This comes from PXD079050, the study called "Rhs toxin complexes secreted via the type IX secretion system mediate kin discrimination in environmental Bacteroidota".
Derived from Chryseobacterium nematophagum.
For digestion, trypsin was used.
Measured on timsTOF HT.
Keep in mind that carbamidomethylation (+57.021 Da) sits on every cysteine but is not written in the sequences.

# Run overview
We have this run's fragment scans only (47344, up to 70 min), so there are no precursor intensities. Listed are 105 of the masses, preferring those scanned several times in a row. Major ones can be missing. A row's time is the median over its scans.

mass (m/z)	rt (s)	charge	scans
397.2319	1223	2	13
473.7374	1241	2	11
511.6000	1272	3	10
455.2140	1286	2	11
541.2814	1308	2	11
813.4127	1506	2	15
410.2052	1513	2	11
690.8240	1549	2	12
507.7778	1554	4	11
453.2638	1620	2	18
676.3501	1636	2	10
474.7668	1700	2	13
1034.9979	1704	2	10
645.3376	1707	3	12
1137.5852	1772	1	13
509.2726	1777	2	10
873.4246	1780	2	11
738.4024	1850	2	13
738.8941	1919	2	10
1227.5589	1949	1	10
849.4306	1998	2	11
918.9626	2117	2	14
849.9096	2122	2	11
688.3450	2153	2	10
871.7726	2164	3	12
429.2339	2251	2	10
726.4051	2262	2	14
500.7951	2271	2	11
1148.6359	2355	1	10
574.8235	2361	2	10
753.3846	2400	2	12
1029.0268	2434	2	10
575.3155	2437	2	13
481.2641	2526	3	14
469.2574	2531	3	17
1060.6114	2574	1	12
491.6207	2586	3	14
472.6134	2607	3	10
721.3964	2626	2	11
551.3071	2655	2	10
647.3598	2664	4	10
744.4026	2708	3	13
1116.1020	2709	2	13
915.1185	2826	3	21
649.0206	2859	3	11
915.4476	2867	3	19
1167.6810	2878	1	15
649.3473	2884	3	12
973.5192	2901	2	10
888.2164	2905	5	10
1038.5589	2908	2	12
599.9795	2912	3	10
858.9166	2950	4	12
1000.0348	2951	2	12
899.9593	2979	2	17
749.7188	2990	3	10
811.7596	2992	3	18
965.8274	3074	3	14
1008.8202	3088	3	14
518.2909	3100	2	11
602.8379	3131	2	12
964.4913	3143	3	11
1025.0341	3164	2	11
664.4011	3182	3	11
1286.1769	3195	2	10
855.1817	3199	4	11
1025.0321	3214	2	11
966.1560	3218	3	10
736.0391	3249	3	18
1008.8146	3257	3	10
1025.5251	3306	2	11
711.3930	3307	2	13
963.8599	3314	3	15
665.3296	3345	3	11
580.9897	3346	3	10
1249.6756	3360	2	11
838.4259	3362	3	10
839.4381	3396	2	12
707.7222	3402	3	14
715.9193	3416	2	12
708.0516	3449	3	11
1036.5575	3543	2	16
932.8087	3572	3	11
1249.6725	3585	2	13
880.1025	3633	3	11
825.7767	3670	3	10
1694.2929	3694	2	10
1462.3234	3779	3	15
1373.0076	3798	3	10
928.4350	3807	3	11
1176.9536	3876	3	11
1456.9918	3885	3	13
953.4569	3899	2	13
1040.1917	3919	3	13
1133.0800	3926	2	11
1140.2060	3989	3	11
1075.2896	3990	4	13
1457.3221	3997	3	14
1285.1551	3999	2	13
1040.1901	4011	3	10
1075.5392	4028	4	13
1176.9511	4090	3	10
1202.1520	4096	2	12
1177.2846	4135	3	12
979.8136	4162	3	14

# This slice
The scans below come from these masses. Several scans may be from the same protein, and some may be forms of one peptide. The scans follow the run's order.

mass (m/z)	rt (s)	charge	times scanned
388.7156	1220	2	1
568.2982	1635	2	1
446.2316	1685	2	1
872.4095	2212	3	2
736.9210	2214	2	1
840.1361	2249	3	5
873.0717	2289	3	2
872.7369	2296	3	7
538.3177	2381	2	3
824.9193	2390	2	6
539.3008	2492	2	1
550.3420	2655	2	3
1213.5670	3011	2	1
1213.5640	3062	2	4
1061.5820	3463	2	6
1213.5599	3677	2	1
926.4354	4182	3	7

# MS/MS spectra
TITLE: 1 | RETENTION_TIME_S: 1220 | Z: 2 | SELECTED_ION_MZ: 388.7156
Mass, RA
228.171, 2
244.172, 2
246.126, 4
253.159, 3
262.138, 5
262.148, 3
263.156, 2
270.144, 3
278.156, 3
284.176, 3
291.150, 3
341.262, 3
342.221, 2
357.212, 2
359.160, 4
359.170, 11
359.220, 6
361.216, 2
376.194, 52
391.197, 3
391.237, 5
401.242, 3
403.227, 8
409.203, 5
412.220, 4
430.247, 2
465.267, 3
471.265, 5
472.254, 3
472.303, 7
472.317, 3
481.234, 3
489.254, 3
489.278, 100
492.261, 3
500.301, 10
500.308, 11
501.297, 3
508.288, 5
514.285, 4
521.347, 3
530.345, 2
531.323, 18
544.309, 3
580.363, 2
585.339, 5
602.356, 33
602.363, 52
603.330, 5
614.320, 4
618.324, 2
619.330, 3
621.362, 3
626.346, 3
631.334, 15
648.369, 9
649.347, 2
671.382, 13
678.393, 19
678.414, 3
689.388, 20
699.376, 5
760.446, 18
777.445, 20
Annotated peaks: 262.15 [y2] | 376.19 [y3] | 489.28 [y4] | 602.36 [y5] | 689.39 [y6] | 401.24 [b4] | 359.17 [y3-NH3] | 471.27 [y4-H2O] | 472.25 [y4-NH3] | 585.34 [y5-NH3] | 671.38 [y6-H2O] | 270.14 [b3-H2O]
Plausible peptides:
1. SSLINSR (confident)
Source protein: Uncharacterized protein (D1632_17050, A0A3M7L5L1)

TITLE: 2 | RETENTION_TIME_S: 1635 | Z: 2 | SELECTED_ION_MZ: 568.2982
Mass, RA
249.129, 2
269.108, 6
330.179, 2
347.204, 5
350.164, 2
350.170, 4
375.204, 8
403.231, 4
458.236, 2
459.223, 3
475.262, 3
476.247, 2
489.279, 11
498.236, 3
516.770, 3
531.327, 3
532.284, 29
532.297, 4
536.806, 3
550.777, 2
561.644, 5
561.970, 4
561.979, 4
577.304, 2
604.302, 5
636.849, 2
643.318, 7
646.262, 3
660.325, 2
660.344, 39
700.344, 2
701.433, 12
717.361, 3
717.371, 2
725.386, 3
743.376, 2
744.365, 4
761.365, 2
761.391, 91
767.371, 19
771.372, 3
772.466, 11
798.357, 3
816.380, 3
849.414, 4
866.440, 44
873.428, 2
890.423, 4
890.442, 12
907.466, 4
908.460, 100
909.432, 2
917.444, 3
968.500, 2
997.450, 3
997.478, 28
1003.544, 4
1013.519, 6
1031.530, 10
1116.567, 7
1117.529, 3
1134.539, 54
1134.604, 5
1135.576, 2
Annotated peaks: 347.20 [y3] | 475.26 [y4] | 532.28 [y5] | 660.34 [y6] | 761.39 [y7] | 908.46 [y8] | 375.20 [b3] | 476.25 [b4] | 330.18 [y3-NH3] | 743.38 [y7-H2O] | 744.37 [y7-NH3] | 890.44 [y8-H2O] | 458.24 [b4-H2O] | 459.22 [b4-NH3] | 643.32 [b6-H2O] | 771.37 [b7-H2O]
Plausible peptides:
1. NLFTQGQATR (confident)
Source protein: Uncharacterized protein (D1632_17050, A0A3M7L5L1)

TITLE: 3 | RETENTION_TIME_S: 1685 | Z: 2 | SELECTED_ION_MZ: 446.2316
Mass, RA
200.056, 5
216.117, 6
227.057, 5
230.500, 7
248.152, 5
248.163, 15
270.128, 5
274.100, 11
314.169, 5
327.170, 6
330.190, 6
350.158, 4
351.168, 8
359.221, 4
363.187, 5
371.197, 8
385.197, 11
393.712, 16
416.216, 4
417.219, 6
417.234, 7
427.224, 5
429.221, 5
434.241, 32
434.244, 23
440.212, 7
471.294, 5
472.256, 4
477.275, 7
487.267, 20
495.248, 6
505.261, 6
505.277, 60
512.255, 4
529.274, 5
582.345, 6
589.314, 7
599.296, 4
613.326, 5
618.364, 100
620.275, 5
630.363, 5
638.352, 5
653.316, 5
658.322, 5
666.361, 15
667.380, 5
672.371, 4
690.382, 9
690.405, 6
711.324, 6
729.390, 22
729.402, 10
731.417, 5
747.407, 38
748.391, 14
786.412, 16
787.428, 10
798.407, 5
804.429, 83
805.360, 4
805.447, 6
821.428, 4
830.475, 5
Annotated peaks: 471.29 [y4] | 618.36 [y5] | 747.41 [y6] | 804.43 [y7] | 729.39 [y6-H2O] | 786.41 [y7-H2O] | 393.71 [y7-H2O++] | 472.26 [internal FVQP]
Plausible peptides:
1. SGEFVQPK (probable)
Source protein: Carboxypeptidase-like regulatory domain-containing protein (D1632_04355, A0A3M7LCR9)

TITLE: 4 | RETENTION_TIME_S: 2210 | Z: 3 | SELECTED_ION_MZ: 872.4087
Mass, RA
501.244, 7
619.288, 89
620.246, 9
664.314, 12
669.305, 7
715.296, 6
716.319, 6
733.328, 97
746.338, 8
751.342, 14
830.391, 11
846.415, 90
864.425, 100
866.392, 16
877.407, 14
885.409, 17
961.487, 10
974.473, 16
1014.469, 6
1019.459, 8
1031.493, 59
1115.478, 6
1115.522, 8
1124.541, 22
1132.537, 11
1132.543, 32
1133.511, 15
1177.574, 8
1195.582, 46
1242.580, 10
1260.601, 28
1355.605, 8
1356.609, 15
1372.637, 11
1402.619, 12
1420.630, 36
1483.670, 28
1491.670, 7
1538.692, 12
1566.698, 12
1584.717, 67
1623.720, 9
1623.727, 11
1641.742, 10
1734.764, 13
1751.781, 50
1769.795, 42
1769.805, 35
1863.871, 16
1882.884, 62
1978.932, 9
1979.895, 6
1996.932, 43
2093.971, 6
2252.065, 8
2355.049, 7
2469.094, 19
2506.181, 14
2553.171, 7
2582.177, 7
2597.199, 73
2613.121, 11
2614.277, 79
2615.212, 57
Annotated peaks: 619.29 [y5] | 733.33 [y6] | 846.42 [y7] | 974.47 [y8] | 1031.49 [y9] | 1132.54 [y10] | 1260.60 [y11] | 1420.63 [y12] | 1491.67 [y13] | 746.34 [y13++] | 1751.78 [y15] | 501.24 [b4] | 664.31 [b5] | 751.34 [b6] | 864.43 [b7] | 961.49 [b8] | 1124.54 [b9] | 1195.58 [b10] | 1355.61 [b11] | 1483.67 [b12] | 1584.72 [b13] | 1641.74 [b14] | 1769.80 [b15] | 885.41 [b15++] | 1882.88 [b16] | 1996.93 [b17] | 2093.97 [b18] | 2355.05 [b20] | 2469.09 [b21] | 1014.47 [y9-NH3] | 1115.52 [y10-NH3] | 1242.58 [y11-H2O] | 1402.62 [y12-H2O] | 1734.76 [y15-NH3] | 1177.57 [b10-H2O] | 669.31 [b11-H2O++] | 1566.70 [b13-H2O] | 1623.73 [b14-H2O] | 1978.93 [b17-H2O] | 1979.90 [b17-NH3] | 2615.21 [precursor] | 620.25 [internal PYACQ]
Plausible peptides:
1. SLYHYSIPYACQTGQINPCTNK (confident)
Source protein: Uncharacterized protein (D1632_17050, A0A3M7L5L1)

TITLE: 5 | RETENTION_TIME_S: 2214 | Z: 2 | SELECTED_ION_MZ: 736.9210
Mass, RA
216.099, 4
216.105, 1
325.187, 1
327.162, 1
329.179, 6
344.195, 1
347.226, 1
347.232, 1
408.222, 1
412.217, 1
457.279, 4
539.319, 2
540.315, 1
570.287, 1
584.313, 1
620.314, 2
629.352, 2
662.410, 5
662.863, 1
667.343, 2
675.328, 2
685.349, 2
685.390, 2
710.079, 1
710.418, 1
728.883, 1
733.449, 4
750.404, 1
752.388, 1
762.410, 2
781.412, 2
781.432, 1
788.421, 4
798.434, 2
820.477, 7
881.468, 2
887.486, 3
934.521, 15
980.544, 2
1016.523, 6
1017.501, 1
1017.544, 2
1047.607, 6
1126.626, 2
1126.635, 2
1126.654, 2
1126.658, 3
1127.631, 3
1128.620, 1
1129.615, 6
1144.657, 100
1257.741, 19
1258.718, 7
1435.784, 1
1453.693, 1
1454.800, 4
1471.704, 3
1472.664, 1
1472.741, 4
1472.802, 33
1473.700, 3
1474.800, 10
Annotated peaks: 347.23 [y3] | 662.41 [y6] | 733.45 [y7] | 820.48 [y8] | 934.52 [y9] | 1047.61 [y10] | 1144.66 [y11] | 1257.74 [y12] | 216.10 [b2] | 329.18 [b3] | 539.32 [b5] | 1126.63 [b11] | 1126.65 [y11-H2O] | 1127.63 [y11-NH3] | 408.22 [b4-H2O] | 325.19 [internal NIP] | 412.22 [internal PINS]
Plausible peptides:
1. TNIPINSATTLTVK (confident)
Source protein: Uncharacterized protein (D1632_17050, A0A3M7L5L1)

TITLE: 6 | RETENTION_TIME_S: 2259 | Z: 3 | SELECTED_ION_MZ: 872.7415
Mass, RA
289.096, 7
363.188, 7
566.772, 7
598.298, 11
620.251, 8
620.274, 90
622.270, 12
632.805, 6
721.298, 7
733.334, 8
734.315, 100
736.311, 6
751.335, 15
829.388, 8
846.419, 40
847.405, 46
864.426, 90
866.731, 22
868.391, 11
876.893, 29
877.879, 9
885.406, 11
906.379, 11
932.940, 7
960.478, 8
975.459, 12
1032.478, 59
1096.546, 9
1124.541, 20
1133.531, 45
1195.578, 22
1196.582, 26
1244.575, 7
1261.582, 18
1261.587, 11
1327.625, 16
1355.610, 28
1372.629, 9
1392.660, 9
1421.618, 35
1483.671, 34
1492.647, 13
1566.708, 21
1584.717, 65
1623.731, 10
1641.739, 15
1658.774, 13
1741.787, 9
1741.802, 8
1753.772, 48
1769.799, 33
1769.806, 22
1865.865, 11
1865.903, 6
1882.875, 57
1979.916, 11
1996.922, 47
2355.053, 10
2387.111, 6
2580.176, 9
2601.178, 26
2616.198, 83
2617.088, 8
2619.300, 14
Against scan 4, this peptide measures about 1.00 Da heavier. Recurring here: scan 4's b12, b13, b14, b15, b15++, b16, b17 and b20. Moved by the same mass: that scan's y5 to 620.27, y6 to 734.32, y7 to 847.41, y8 to 975.46, y9 to 1032.48.
Annotated peaks: 363.19 [y3] | 620.27 [y5] | 734.32 [y6] | 847.41 [y7] | 975.46 [y8] | 1032.48 [y9] | 1133.53 [y10] | 1261.58 [y11] | 1421.62 [y12] | 1492.65 [y13] | 876.89 [y15++] | 1865.87 [y16] | 751.34 [b6] | 864.43 [b7] | 1124.54 [b9] | 1195.58 [b10] | 598.30 [b10++] | 1355.61 [b11] | 1483.67 [b12] | 1584.72 [b13] | 1641.74 [b14] | 1769.80 [b15] | 885.41 [b15++] | 1882.88 [b16] | 1996.92 [b17] | 2355.05 [b20] | 829.39 [y7-H2O] | 733.33 [b6-H2O] | 846.42 [b7-H2O] | 1566.71 [b13-H2O] | 1623.73 [b14-H2O] | 932.94 [b16-H2O++] | 1979.92 [b17-NH3] | 1096.55 [a9] | 1741.80 [a15] | 866.73 [precursor-H2O+++] | 2616.20 [precursor] | 289.10 [internal CQ] | 620.25 [internal PYACQ] | 721.30 [internal PYACQT] | 1196.58 [b10 isotope]
Plausible peptides:
1. SLYHYSIPYACQTGQINPCTN[Deamidated]K (probable)
Source protein: Uncharacterized protein (D1632_17050, A0A3M7L5L1)

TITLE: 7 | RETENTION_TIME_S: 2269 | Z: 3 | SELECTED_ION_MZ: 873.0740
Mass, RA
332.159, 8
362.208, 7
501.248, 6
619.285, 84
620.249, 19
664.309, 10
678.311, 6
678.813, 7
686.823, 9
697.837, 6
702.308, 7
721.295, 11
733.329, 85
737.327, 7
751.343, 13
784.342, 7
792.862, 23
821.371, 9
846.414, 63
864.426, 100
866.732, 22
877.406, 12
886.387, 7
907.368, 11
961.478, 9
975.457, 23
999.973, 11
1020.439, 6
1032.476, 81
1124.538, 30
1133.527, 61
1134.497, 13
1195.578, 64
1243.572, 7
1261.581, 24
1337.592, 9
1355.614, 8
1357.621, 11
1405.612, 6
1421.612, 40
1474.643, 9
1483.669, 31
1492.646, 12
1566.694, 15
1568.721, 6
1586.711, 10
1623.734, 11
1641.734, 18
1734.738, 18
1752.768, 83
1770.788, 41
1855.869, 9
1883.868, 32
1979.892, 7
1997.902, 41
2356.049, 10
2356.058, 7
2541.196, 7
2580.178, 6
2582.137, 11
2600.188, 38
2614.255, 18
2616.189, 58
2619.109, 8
Annotated peaks: 362.21 [y3] | 619.29 [y5] | 733.33 [y6] | 846.41 [y7] | 975.46 [y8] | 1032.48 [y9] | 1133.53 [y10] | 1261.58 [y11] | 1421.61 [y12] | 1492.65 [y13] | 1752.77 [y15] | 501.25 [b4] | 664.31 [b5] | 751.34 [b6] | 864.43 [b7] | 961.48 [b8] | 1124.54 [b9] | 1195.58 [b10] | 1355.61 [b11] | 678.31 [b11++] | 1483.67 [b12] | 792.86 [b13++] | 1641.73 [b14] | 821.37 [b14++] | 1770.79 [b15] | 1883.87 [b16] | 1997.90 [b17] | 2356.05 [b20] | 1243.57 [y11-H2O] | 702.31 [y12-H2O++] | 1474.64 [y13-H2O] | 1734.74 [y15-H2O] | 1337.59 [b11-H2O] | 1566.69 [b13-H2O] | 784.34 [b13-NH3++] | 1623.73 [b14-H2O] | 1979.89 [b17-H2O] | 1855.87 [a16] | 866.73 [precursor-H2O+++] | 2616.19 [precursor] | 332.16 [internal PYA] | 620.25 [internal PYACQ] | 721.30 [internal PYACQT] | 678.81 [b11++ isotope]
Plausible peptides:
1. SLYHYSIPYACQTGQ[Deamidated]INPCTNK as its M+1 isotope (probable)
Source protein: Uncharacterized protein (D1632_17050, A0A3M7L5L1)

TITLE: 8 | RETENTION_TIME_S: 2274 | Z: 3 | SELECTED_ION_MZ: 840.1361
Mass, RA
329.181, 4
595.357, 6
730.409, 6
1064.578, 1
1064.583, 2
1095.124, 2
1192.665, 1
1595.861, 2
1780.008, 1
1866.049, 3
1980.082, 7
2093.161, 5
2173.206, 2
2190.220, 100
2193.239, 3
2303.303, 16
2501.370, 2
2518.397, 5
Compared with scan 5, this peptide measures about 1045.56 Da heavier. Shared peaks include that scan's b3. Moved by the same mass: that scan's y8 to 1866.05 (y18 here), y9 to 1980.08 (y19 here), y10 to 2093.16 (y20 here), y11 to 2190.22 (y21 here), y12 to 2303.30 (y22 here).
Annotated peaks: 595.36 [y5] | 1064.58 [y10] | 1192.67 [y11] | 1866.05 [y18] | 1980.08 [y19] | 2093.16 [y20] | 2190.22 [y21] | 2303.30 [y22] | 329.18 [b3] | 2173.21 [y21-NH3] | 2518.40 [precursor]
Plausible peptides:
1. TNIPINSATTLTVKPGLSN[Deamidated]PHTIK (probable)
Source protein: Uncharacterized protein (D1632_17050, A0A3M7L5L1)

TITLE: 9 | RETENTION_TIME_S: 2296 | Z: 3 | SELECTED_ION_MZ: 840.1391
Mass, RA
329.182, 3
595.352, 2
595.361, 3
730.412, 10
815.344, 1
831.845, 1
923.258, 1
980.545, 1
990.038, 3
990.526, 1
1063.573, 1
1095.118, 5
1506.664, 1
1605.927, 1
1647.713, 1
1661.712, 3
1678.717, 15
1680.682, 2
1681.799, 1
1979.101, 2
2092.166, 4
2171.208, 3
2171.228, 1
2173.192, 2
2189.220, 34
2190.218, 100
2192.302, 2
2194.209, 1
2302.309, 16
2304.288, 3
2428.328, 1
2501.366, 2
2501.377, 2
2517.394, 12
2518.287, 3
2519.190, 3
Annotated peaks: 595.35 [y5] | 1063.57 [y10] | 1605.93 [y15] | 1979.10 [y19] | 990.04 [y19++] | 2092.17 [y20] | 2189.22 [y21] | 1095.12 [y21++] | 730.41 [y21+++] | 2302.31 [y22] | 329.18 [b3] | 2171.23 [y21-H2O] | 2517.39 [precursor] | 2190.22 [y21 isotope]
Plausible peptides:
1. TNIPINSATTLTVKPGLSNPHTIK as its M+1 isotope (probable)
Source protein: Uncharacterized protein (D1632_17050, A0A3M7L5L1)

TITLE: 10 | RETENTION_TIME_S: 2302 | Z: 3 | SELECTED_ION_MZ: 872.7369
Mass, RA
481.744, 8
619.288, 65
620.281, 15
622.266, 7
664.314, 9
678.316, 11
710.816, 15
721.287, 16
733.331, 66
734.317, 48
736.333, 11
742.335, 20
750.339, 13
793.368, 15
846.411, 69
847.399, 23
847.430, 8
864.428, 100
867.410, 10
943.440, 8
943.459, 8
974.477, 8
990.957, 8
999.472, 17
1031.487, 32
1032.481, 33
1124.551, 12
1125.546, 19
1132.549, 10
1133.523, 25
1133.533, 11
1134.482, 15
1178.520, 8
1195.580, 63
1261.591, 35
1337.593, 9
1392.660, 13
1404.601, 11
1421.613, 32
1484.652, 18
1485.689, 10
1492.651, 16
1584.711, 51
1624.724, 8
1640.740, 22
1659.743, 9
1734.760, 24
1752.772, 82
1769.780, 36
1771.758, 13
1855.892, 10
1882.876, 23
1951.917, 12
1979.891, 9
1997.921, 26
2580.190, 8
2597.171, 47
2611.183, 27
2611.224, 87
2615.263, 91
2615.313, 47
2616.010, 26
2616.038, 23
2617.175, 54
The same precursor as scan 6. A modification may sit on another residue here, which would move the fragments between the two sites. Shared peaks include scan 6's b16, y6, y7, y9, y10, y11, y12 and y13.
Annotated peaks: 619.29 [y5] | 734.32 [y6] | 847.40 [y7] | 1032.48 [y9] | 1133.52 [y10] | 1261.59 [y11] | 1421.61 [y12] | 1492.65 [y13] | 1752.77 [y15] | 664.31 [b5] | 864.43 [b7] | 1124.55 [b9] | 1195.58 [b10] | 678.32 [b11++] | 742.34 [b12++] | 1584.71 [b13] | 1769.78 [b15] | 1882.88 [b16] | 1997.92 [b17] | 999.47 [b17++] | 1178.52 [b20++] | 1404.60 [y12-NH3] | 1734.76 [y15-H2O] | 733.33 [b6-H2O] | 846.41 [b7-H2O] | 943.46 [b8-H2O] | 1337.59 [b11-H2O] | 1624.72 [b14-NH3] | 1979.89 [b17-H2O] | 990.96 [b17-NH3++]
Plausible peptides:
1. SLYHYSIPYACQTGQIN[Deamidated]PCTNK (likely)
2. SLYHYSIPYACQ[Deamidated]TGQINPCTNK (unlikely)
Positional isomers that this scan does not fully resolve.
Source protein: Uncharacterized protein (D1632_17050, A0A3M7L5L1)

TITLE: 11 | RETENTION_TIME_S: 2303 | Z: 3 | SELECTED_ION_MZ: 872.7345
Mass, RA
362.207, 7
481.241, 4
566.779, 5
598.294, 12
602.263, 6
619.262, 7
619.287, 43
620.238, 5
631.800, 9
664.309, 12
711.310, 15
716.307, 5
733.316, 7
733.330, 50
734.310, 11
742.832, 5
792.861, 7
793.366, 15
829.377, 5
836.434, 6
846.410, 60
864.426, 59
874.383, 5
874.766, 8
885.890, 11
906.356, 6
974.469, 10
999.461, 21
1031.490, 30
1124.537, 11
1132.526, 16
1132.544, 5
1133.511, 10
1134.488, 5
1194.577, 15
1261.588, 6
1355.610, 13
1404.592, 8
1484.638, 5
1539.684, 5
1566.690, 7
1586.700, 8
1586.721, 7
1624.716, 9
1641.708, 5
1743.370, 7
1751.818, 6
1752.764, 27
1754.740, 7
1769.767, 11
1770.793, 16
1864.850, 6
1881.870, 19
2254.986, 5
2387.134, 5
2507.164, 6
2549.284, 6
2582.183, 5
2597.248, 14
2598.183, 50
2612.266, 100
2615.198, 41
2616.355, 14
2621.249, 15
The same precursor as scan 6. A modification may sit on another residue here, which would move the fragments between the two sites. Shared peaks include that scan's b7, b9, b10++, b11 and y11.
Annotated peaks: 362.21 [y3] | 619.29 [y5] | 733.33 [y6] | 846.41 [y7] | 974.47 [y8] | 1031.49 [y9] | 1132.54 [y10] | 566.78 [y10++] | 1261.59 [y11] | 711.31 [y12++] | 1752.76 [y15] | 664.31 [b5] | 864.43 [b7] | 481.24 [b8++] | 1124.54 [b9] | 598.29 [b10++] | 1355.61 [b11] | 1484.64 [b12] | 742.83 [b12++] | 793.37 [b13++] | 1770.79 [b15] | 885.89 [b15++] | 999.46 [b17++] | 2254.99 [b19] | 602.26 [y5-NH3] | 716.31 [y6-NH3] | 829.38 [y7-NH3] | 1404.59 [y12-NH3] | 734.31 [b12-NH3++] | 1624.72 [b14-H2O] | 836.43 [a7]
Plausible peptides:
1. SLYHYSIPYACQ[Deamidated]TGQINPCTNK (confident)
Source protein: Uncharacterized protein (D1632_17050, A0A3M7L5L1)

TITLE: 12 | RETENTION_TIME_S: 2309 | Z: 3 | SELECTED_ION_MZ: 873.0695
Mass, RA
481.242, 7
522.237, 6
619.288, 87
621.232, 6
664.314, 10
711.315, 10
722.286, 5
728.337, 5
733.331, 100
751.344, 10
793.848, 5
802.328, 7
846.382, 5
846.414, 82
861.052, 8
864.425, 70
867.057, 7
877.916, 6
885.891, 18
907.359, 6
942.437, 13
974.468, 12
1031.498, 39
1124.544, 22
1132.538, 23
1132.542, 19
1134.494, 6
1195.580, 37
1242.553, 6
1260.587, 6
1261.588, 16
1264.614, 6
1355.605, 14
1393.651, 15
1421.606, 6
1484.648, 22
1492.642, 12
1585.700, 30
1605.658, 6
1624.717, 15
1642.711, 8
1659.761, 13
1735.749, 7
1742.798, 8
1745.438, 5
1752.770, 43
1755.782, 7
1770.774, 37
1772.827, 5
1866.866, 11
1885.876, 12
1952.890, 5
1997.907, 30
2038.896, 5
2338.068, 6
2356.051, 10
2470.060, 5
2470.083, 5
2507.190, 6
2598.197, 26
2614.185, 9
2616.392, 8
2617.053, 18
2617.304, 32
Annotated peaks: 522.24 [y4] | 619.29 [y5] | 733.33 [y6] | 846.41 [y7] | 974.47 [y8] | 1031.50 [y9] | 1132.54 [y10] | 1261.59 [y11] | 1421.61 [y12] | 711.32 [y12++] | 1492.64 [y13] | 1752.77 [y15] | 1952.89 [y17] | 664.31 [b5] | 751.34 [b6] | 864.43 [b7] | 481.24 [b8++] | 1124.54 [b9] | 1195.58 [b10] | 1355.61 [b11] | 1484.65 [b12] | 1585.70 [b13] | 1642.71 [b14] | 1770.77 [b15] | 885.89 [b15++] | 942.44 [b16++] | 1997.91 [b17] | 2356.05 [b20] | 2470.08 [b21] | 1735.75 [y15-NH3] | 1624.72 [b14-H2O] | 867.06 [precursor-NH3+++] | 621.23 [internal PYACQ[Deamidated]] | 722.29 [internal PYACQ[Deamidated]T]
Plausible peptides:
1. SLYHYSIPYACQ[Deamidated]TGQINPCTNK as its M+1 isotope (probable)
Source protein: Uncharacterized protein (D1632_17050, A0A3M7L5L1)

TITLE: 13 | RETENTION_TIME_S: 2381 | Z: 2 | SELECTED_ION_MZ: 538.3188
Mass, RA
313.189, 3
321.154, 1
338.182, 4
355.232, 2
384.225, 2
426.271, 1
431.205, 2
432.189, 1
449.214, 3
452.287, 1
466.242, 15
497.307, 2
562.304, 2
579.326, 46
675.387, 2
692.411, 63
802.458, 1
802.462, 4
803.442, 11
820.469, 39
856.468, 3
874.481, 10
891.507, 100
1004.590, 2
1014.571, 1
Annotated peaks: 338.18 [y2] | 466.24 [y3] | 579.33 [y4] | 692.41 [y5] | 820.47 [y6] | 891.51 [y7] | 1004.59 [y8] | 384.23 [b4] | 497.31 [b5] | 321.15 [y2-NH3] | 449.21 [y3-NH3] | 562.30 [y4-NH3] | 675.39 [y5-NH3] | 803.44 [y6-NH3] | 874.48 [y7-NH3] | 313.19 [internal IAQ] | 355.23 [internal QLL] | 426.27 [internal IAQL]
Plausible peptides:
1. AIAQLLQYR (confident)
Source protein: Uncharacterized protein (D1632_17050, A0A3M7L5L1)

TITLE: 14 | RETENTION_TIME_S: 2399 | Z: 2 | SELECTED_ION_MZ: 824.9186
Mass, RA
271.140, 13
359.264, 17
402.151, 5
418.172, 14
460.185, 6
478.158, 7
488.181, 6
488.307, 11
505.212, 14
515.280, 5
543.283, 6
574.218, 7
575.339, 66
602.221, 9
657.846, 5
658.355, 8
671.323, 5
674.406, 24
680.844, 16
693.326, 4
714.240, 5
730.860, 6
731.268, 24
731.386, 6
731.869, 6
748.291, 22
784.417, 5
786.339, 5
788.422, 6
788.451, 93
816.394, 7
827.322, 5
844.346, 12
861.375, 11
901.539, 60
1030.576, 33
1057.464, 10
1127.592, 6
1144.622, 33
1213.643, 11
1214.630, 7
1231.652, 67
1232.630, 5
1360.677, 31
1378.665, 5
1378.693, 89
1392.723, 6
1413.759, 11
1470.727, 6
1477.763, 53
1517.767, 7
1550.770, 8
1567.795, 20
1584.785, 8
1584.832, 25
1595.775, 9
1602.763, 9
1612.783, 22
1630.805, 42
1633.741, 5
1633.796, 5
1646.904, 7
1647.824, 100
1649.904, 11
Annotated peaks: -
Plausible peptides: unidentified
Some peaks fit a peptide that may have been co-isolated: GNVM[Oxidation]SNQINVSELVK, 2+, precursor 824.42. Ions: 271.14 [b3] | 359.26 [y3] | 488.31 [y4] | 575.34 [y5] | 674.41 [y6] | 788.45 [y7] | 901.54 [y8]

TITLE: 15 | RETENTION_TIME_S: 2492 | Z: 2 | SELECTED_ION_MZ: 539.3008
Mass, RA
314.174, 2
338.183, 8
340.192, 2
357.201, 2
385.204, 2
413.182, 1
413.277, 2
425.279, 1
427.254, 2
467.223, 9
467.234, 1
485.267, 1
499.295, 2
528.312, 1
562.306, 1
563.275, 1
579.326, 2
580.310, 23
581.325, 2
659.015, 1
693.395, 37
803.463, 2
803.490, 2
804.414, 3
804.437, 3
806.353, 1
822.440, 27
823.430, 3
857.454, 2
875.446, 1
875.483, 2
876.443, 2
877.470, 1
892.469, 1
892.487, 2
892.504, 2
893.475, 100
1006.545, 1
Relative to scan 13, the neutral mass is about 1.96 Da heavier. Recurring here: scan 13's y2. Shifted by that mass: scan 13's y6 to 822.44, y7 to 893.48, y8 to 1006.55.
Annotated peaks: 338.18 [y2] | 467.22 [y3] | 580.31 [y4] | 693.40 [y5] | 822.44 [y6] | 893.48 [y7] | 1006.55 [y8] | 385.20 [b4] | 563.28 [y4-NH3] | 876.44 [y7-NH3] | 314.17 [internal IAQ[Deamidated]] | 427.25 [internal IAQ[Deamidated]L]
Plausible peptides:
1. AIAQ[Deamidated]LLQ[Deamidated]YR (confident)
Source protein: Uncharacterized protein (D1632_17050, A0A3M7L5L1)

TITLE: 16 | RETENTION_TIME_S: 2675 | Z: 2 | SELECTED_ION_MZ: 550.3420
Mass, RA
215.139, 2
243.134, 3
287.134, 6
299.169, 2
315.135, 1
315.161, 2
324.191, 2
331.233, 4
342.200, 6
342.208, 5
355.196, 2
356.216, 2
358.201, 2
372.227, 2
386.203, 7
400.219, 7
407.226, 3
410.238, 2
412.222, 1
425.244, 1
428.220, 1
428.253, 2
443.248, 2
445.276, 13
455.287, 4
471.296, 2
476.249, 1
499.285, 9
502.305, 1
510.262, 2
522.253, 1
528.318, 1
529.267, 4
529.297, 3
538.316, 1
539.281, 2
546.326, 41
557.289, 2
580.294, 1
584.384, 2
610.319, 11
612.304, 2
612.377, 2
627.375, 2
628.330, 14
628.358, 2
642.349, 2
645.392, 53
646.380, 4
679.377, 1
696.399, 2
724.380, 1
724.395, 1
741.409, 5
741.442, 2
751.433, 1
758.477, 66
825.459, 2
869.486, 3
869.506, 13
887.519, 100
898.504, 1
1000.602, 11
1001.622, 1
Annotated peaks: 331.23 [y3] | 646.38 [y6] | 887.52 [y8] | 1000.60 [y9] | 428.25 [y4-H2O] | 529.30 [y5-H2O] | 628.36 [y6-H2O] | 741.44 [y7-H2O] | 869.51 [y8-H2O] | 324.19 [b3-NH3] | 751.43 [b7-H2O]
Plausible peptides:
1. VIQLVTDALK (probable)
Source protein: T9SS C-terminal target domain-containing protein (D1631_12955, A0A3M7THL5)

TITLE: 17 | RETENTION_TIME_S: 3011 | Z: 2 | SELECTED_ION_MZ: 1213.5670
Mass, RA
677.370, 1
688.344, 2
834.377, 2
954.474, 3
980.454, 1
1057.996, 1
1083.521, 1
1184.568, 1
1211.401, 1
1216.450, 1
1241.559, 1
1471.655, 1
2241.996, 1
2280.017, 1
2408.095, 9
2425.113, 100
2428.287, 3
Annotated peaks: 677.37 [y6] | 954.47 [y8] | 1083.52 [y9] | 1184.57 [y10] | 688.34 [b6] | 980.45 [b8] | 1241.56 [b10] | 1471.66 [b12] | 834.38 [b7-NH3] | 2425.11 [precursor]
Plausible peptides:
1. LAQNNFYENFTENYCLGISK as its M+1 isotope (probable)
Source protein: Uncharacterized protein (D1632_17050, A0A3M7L5L1)

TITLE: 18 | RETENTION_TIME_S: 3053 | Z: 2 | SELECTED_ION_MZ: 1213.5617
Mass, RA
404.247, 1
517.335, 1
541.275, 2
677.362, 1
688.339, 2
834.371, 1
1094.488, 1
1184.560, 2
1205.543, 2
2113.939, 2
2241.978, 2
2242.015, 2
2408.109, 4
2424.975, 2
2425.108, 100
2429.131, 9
Annotated peaks: 404.25 [y4] | 517.34 [y5] | 677.36 [y6] | 1184.56 [y10] | 541.28 [b5] | 688.34 [b6] | 1094.49 [b9] | 834.37 [b7-NH3] | 2425.11 [precursor]
Plausible peptides:
1. LAQNNFYENFTENYCLGISK as its M+1 isotope (likely)
2. LAQNNFYEN[Deamidated]FTENYCLGISK (unlikely)
Deamidation and a 13C precursor both add about 1 Da.
Source protein: Uncharacterized protein (D1632_17050, A0A3M7L5L1), if the peptide is right

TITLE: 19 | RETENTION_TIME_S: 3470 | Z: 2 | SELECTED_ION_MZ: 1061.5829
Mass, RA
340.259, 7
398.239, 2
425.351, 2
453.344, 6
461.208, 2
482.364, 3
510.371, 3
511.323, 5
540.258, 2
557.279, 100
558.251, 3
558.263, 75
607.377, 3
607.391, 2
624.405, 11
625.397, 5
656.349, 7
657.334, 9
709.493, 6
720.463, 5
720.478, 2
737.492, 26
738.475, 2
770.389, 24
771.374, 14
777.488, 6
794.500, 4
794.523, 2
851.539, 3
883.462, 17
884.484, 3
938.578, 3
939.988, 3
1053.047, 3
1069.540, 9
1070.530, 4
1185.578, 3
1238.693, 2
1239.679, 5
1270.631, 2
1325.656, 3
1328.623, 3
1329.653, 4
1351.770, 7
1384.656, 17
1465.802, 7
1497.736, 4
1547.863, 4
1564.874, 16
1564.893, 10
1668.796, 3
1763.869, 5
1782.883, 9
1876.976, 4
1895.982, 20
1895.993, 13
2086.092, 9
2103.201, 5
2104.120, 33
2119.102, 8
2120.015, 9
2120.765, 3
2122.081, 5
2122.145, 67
Annotated peaks: 557.28 [y5] | 656.35 [y6] | 770.39 [y7] | 883.46 [y8] | 1069.54 [y9] | 1270.63 [y11] | 1384.66 [y13] | 1497.74 [y14] | 1668.80 [y16] | 340.26 [b3] | 453.34 [b4] | 510.37 [b5] | 624.41 [b6] | 737.49 [b7] | 794.52 [b8] | 851.54 [b9] | 938.58 [b10] | 1238.69 [b12] | 1351.77 [b13] | 1465.80 [b14] | 1564.89 [b15] | 540.26 [y5-NH3] | 1763.87 [y17-H2O] | 1876.98 [y18-H2O] | 607.38 [b6-NH3] | 720.46 [b7-NH3] | 777.49 [b8-NH3] | 1547.86 [b15-NH3] | 425.35 [a4] | 709.49 [a7] | 398.24 [internal ILGN]
Plausible peptides:
1. IIILGNLGGSNWINVPNNGR as its M+1 isotope (probable)
Source protein: Uncharacterized protein (D1632_05035, A0A3M7LFH3)

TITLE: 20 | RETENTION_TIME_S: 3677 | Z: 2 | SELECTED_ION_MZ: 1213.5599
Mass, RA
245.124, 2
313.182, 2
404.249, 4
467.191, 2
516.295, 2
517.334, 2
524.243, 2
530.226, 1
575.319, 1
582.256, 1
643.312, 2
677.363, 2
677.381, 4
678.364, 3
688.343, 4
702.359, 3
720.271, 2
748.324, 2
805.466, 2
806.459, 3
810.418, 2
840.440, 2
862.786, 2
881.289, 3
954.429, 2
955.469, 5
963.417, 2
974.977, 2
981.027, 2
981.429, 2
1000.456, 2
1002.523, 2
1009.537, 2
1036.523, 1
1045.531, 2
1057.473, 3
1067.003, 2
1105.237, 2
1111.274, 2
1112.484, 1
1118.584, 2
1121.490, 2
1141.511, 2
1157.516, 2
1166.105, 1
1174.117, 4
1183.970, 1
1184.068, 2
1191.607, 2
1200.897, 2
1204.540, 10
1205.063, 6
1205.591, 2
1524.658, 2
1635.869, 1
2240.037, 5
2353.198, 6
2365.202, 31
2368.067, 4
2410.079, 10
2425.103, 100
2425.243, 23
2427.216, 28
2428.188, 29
Annotated peaks: 404.25 [y4] | 517.33 [y5] | 677.36 [y6] | 840.44 [y7] | 955.47 [y8] | 1000.46 [y16++] | 1057.47 [y17++] | 1121.49 [y18++] | 313.18 [b3] | 688.34 [b6] | 1112.48 [y18-H2O++] | 524.24 [b5-NH3] | 963.42 [b8-NH3] | 1204.54 [precursor-H2O++]
Plausible peptides:
1. LAQNNFYENFTEN[Deamidated]YCLGISK (likely)
2. LAQNNFYEN[Deamidated]FTENYCLGISK (unlikely)
Positional isomers that this scan does not fully resolve.
Source protein: Uncharacterized protein (D1632_17050, A0A3M7L5L1), if the peptide is right

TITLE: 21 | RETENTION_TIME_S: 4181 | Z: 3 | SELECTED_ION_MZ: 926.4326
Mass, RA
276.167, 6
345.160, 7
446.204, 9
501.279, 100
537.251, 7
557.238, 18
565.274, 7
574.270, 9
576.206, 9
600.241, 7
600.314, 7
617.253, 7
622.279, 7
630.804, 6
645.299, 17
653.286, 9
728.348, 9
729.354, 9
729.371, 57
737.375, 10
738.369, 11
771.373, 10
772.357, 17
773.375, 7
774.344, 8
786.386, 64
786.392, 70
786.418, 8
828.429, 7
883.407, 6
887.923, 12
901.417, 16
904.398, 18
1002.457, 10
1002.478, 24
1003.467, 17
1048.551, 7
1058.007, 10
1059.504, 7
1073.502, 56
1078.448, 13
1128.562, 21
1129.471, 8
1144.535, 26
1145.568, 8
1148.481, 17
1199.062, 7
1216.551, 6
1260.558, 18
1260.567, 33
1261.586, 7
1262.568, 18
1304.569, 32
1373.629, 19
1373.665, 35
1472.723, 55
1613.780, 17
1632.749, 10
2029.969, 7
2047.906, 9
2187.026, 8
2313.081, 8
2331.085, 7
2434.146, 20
Annotated peaks: -
Plausible peptides: not identified
Some peaks fit a peptide that may have been co-isolated: NMVTGAAQMDGAILVCAATDGPMPQTR, 3+, precursor 926.10. Ions: 276.17 [y2] | 345.16 [b3] | 446.20 [b4] | 501.28 [y4] | 645.30 [b7] | 729.37 [y6] | 786.39 [y7] | 901.42 [y8] | 904.40 [b9] | 1073.50 [y10] | 1144.54 [y11] | 1260.57 [b13] | 1304.57 [y12] | 1472.72 [b15] | 1632.75 [b16] | 2331.09 [y23]

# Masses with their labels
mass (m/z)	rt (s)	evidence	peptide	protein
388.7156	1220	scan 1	SSLINSR	Uncharacterized protein (A0A3M7L5L1)
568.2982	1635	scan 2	NLFTQGQATR	Uncharacterized protein (A0A3M7L5L1)
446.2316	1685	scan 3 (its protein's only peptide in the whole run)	SGEFVQPK	Carboxypeptidase-like regulatory domain-containing protein (A0A3M7LCR9) (rests on one peptide)
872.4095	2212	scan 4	SLYHYSIPYACQTGQINPCTNK	Uncharacterized protein (A0A3M7L5L1)
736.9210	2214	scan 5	TNIPINSATTLTVK	Uncharacterized protein (A0A3M7L5L1)
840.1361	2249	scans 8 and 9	TNIPINSATTLTVKPGLSNPHTIK as its M+1 isotope	Uncharacterized protein (A0A3M7L5L1)
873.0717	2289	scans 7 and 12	SLYHYSIPYACQ[Deamidated]TGQINPCTNK as its M+1 isotope	Uncharacterized protein (A0A3M7L5L1)
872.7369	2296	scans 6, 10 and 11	SLYHYSIPYACQ[Deamidated]TGQINPCTNK	Uncharacterized protein (A0A3M7L5L1)
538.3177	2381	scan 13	AIAQLLQYR	Uncharacterized protein (A0A3M7L5L1)
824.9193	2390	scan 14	unknown	-
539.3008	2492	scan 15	AIAQ[Deamidated]LLQ[Deamidated]YR	Uncharacterized protein (A0A3M7L5L1)
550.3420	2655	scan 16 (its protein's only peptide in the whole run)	VIQLVTDALK	T9SS C-terminal target domain-containing protein (A0A3M7THL5) (rests on one peptide)
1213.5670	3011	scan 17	LAQNNFYENFTENYCLGISK as its M+1 isotope	Uncharacterized protein (A0A3M7L5L1)
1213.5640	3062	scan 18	LAQNNFYENFTENYCLGISK as its M+1 isotope (uncertain)	Uncharacterized protein (A0A3M7L5L1), if the peptide is right
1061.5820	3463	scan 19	IIILGNLGGSNWINVPNNGR as its M+1 isotope	Uncharacterized protein (A0A3M7LFH3)
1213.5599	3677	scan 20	LAQNNFYENFTEN[Deamidated]YCLGISK (uncertain)	Uncharacterized protein (A0A3M7L5L1), if the peptide is right
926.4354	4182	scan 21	unknown	-

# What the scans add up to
- Scans 1, 2, 4, 5, 6, 7, 8, 9, 10, 11, 12, 13, 15 and 17: 7 peptides of Uncharacterized protein (D1632_17050, A0A3M7L5L1). These scans cover residues 275-296, 314-339 and 388-431 of its 530 residues. Scans 18 and 20 may belong here too.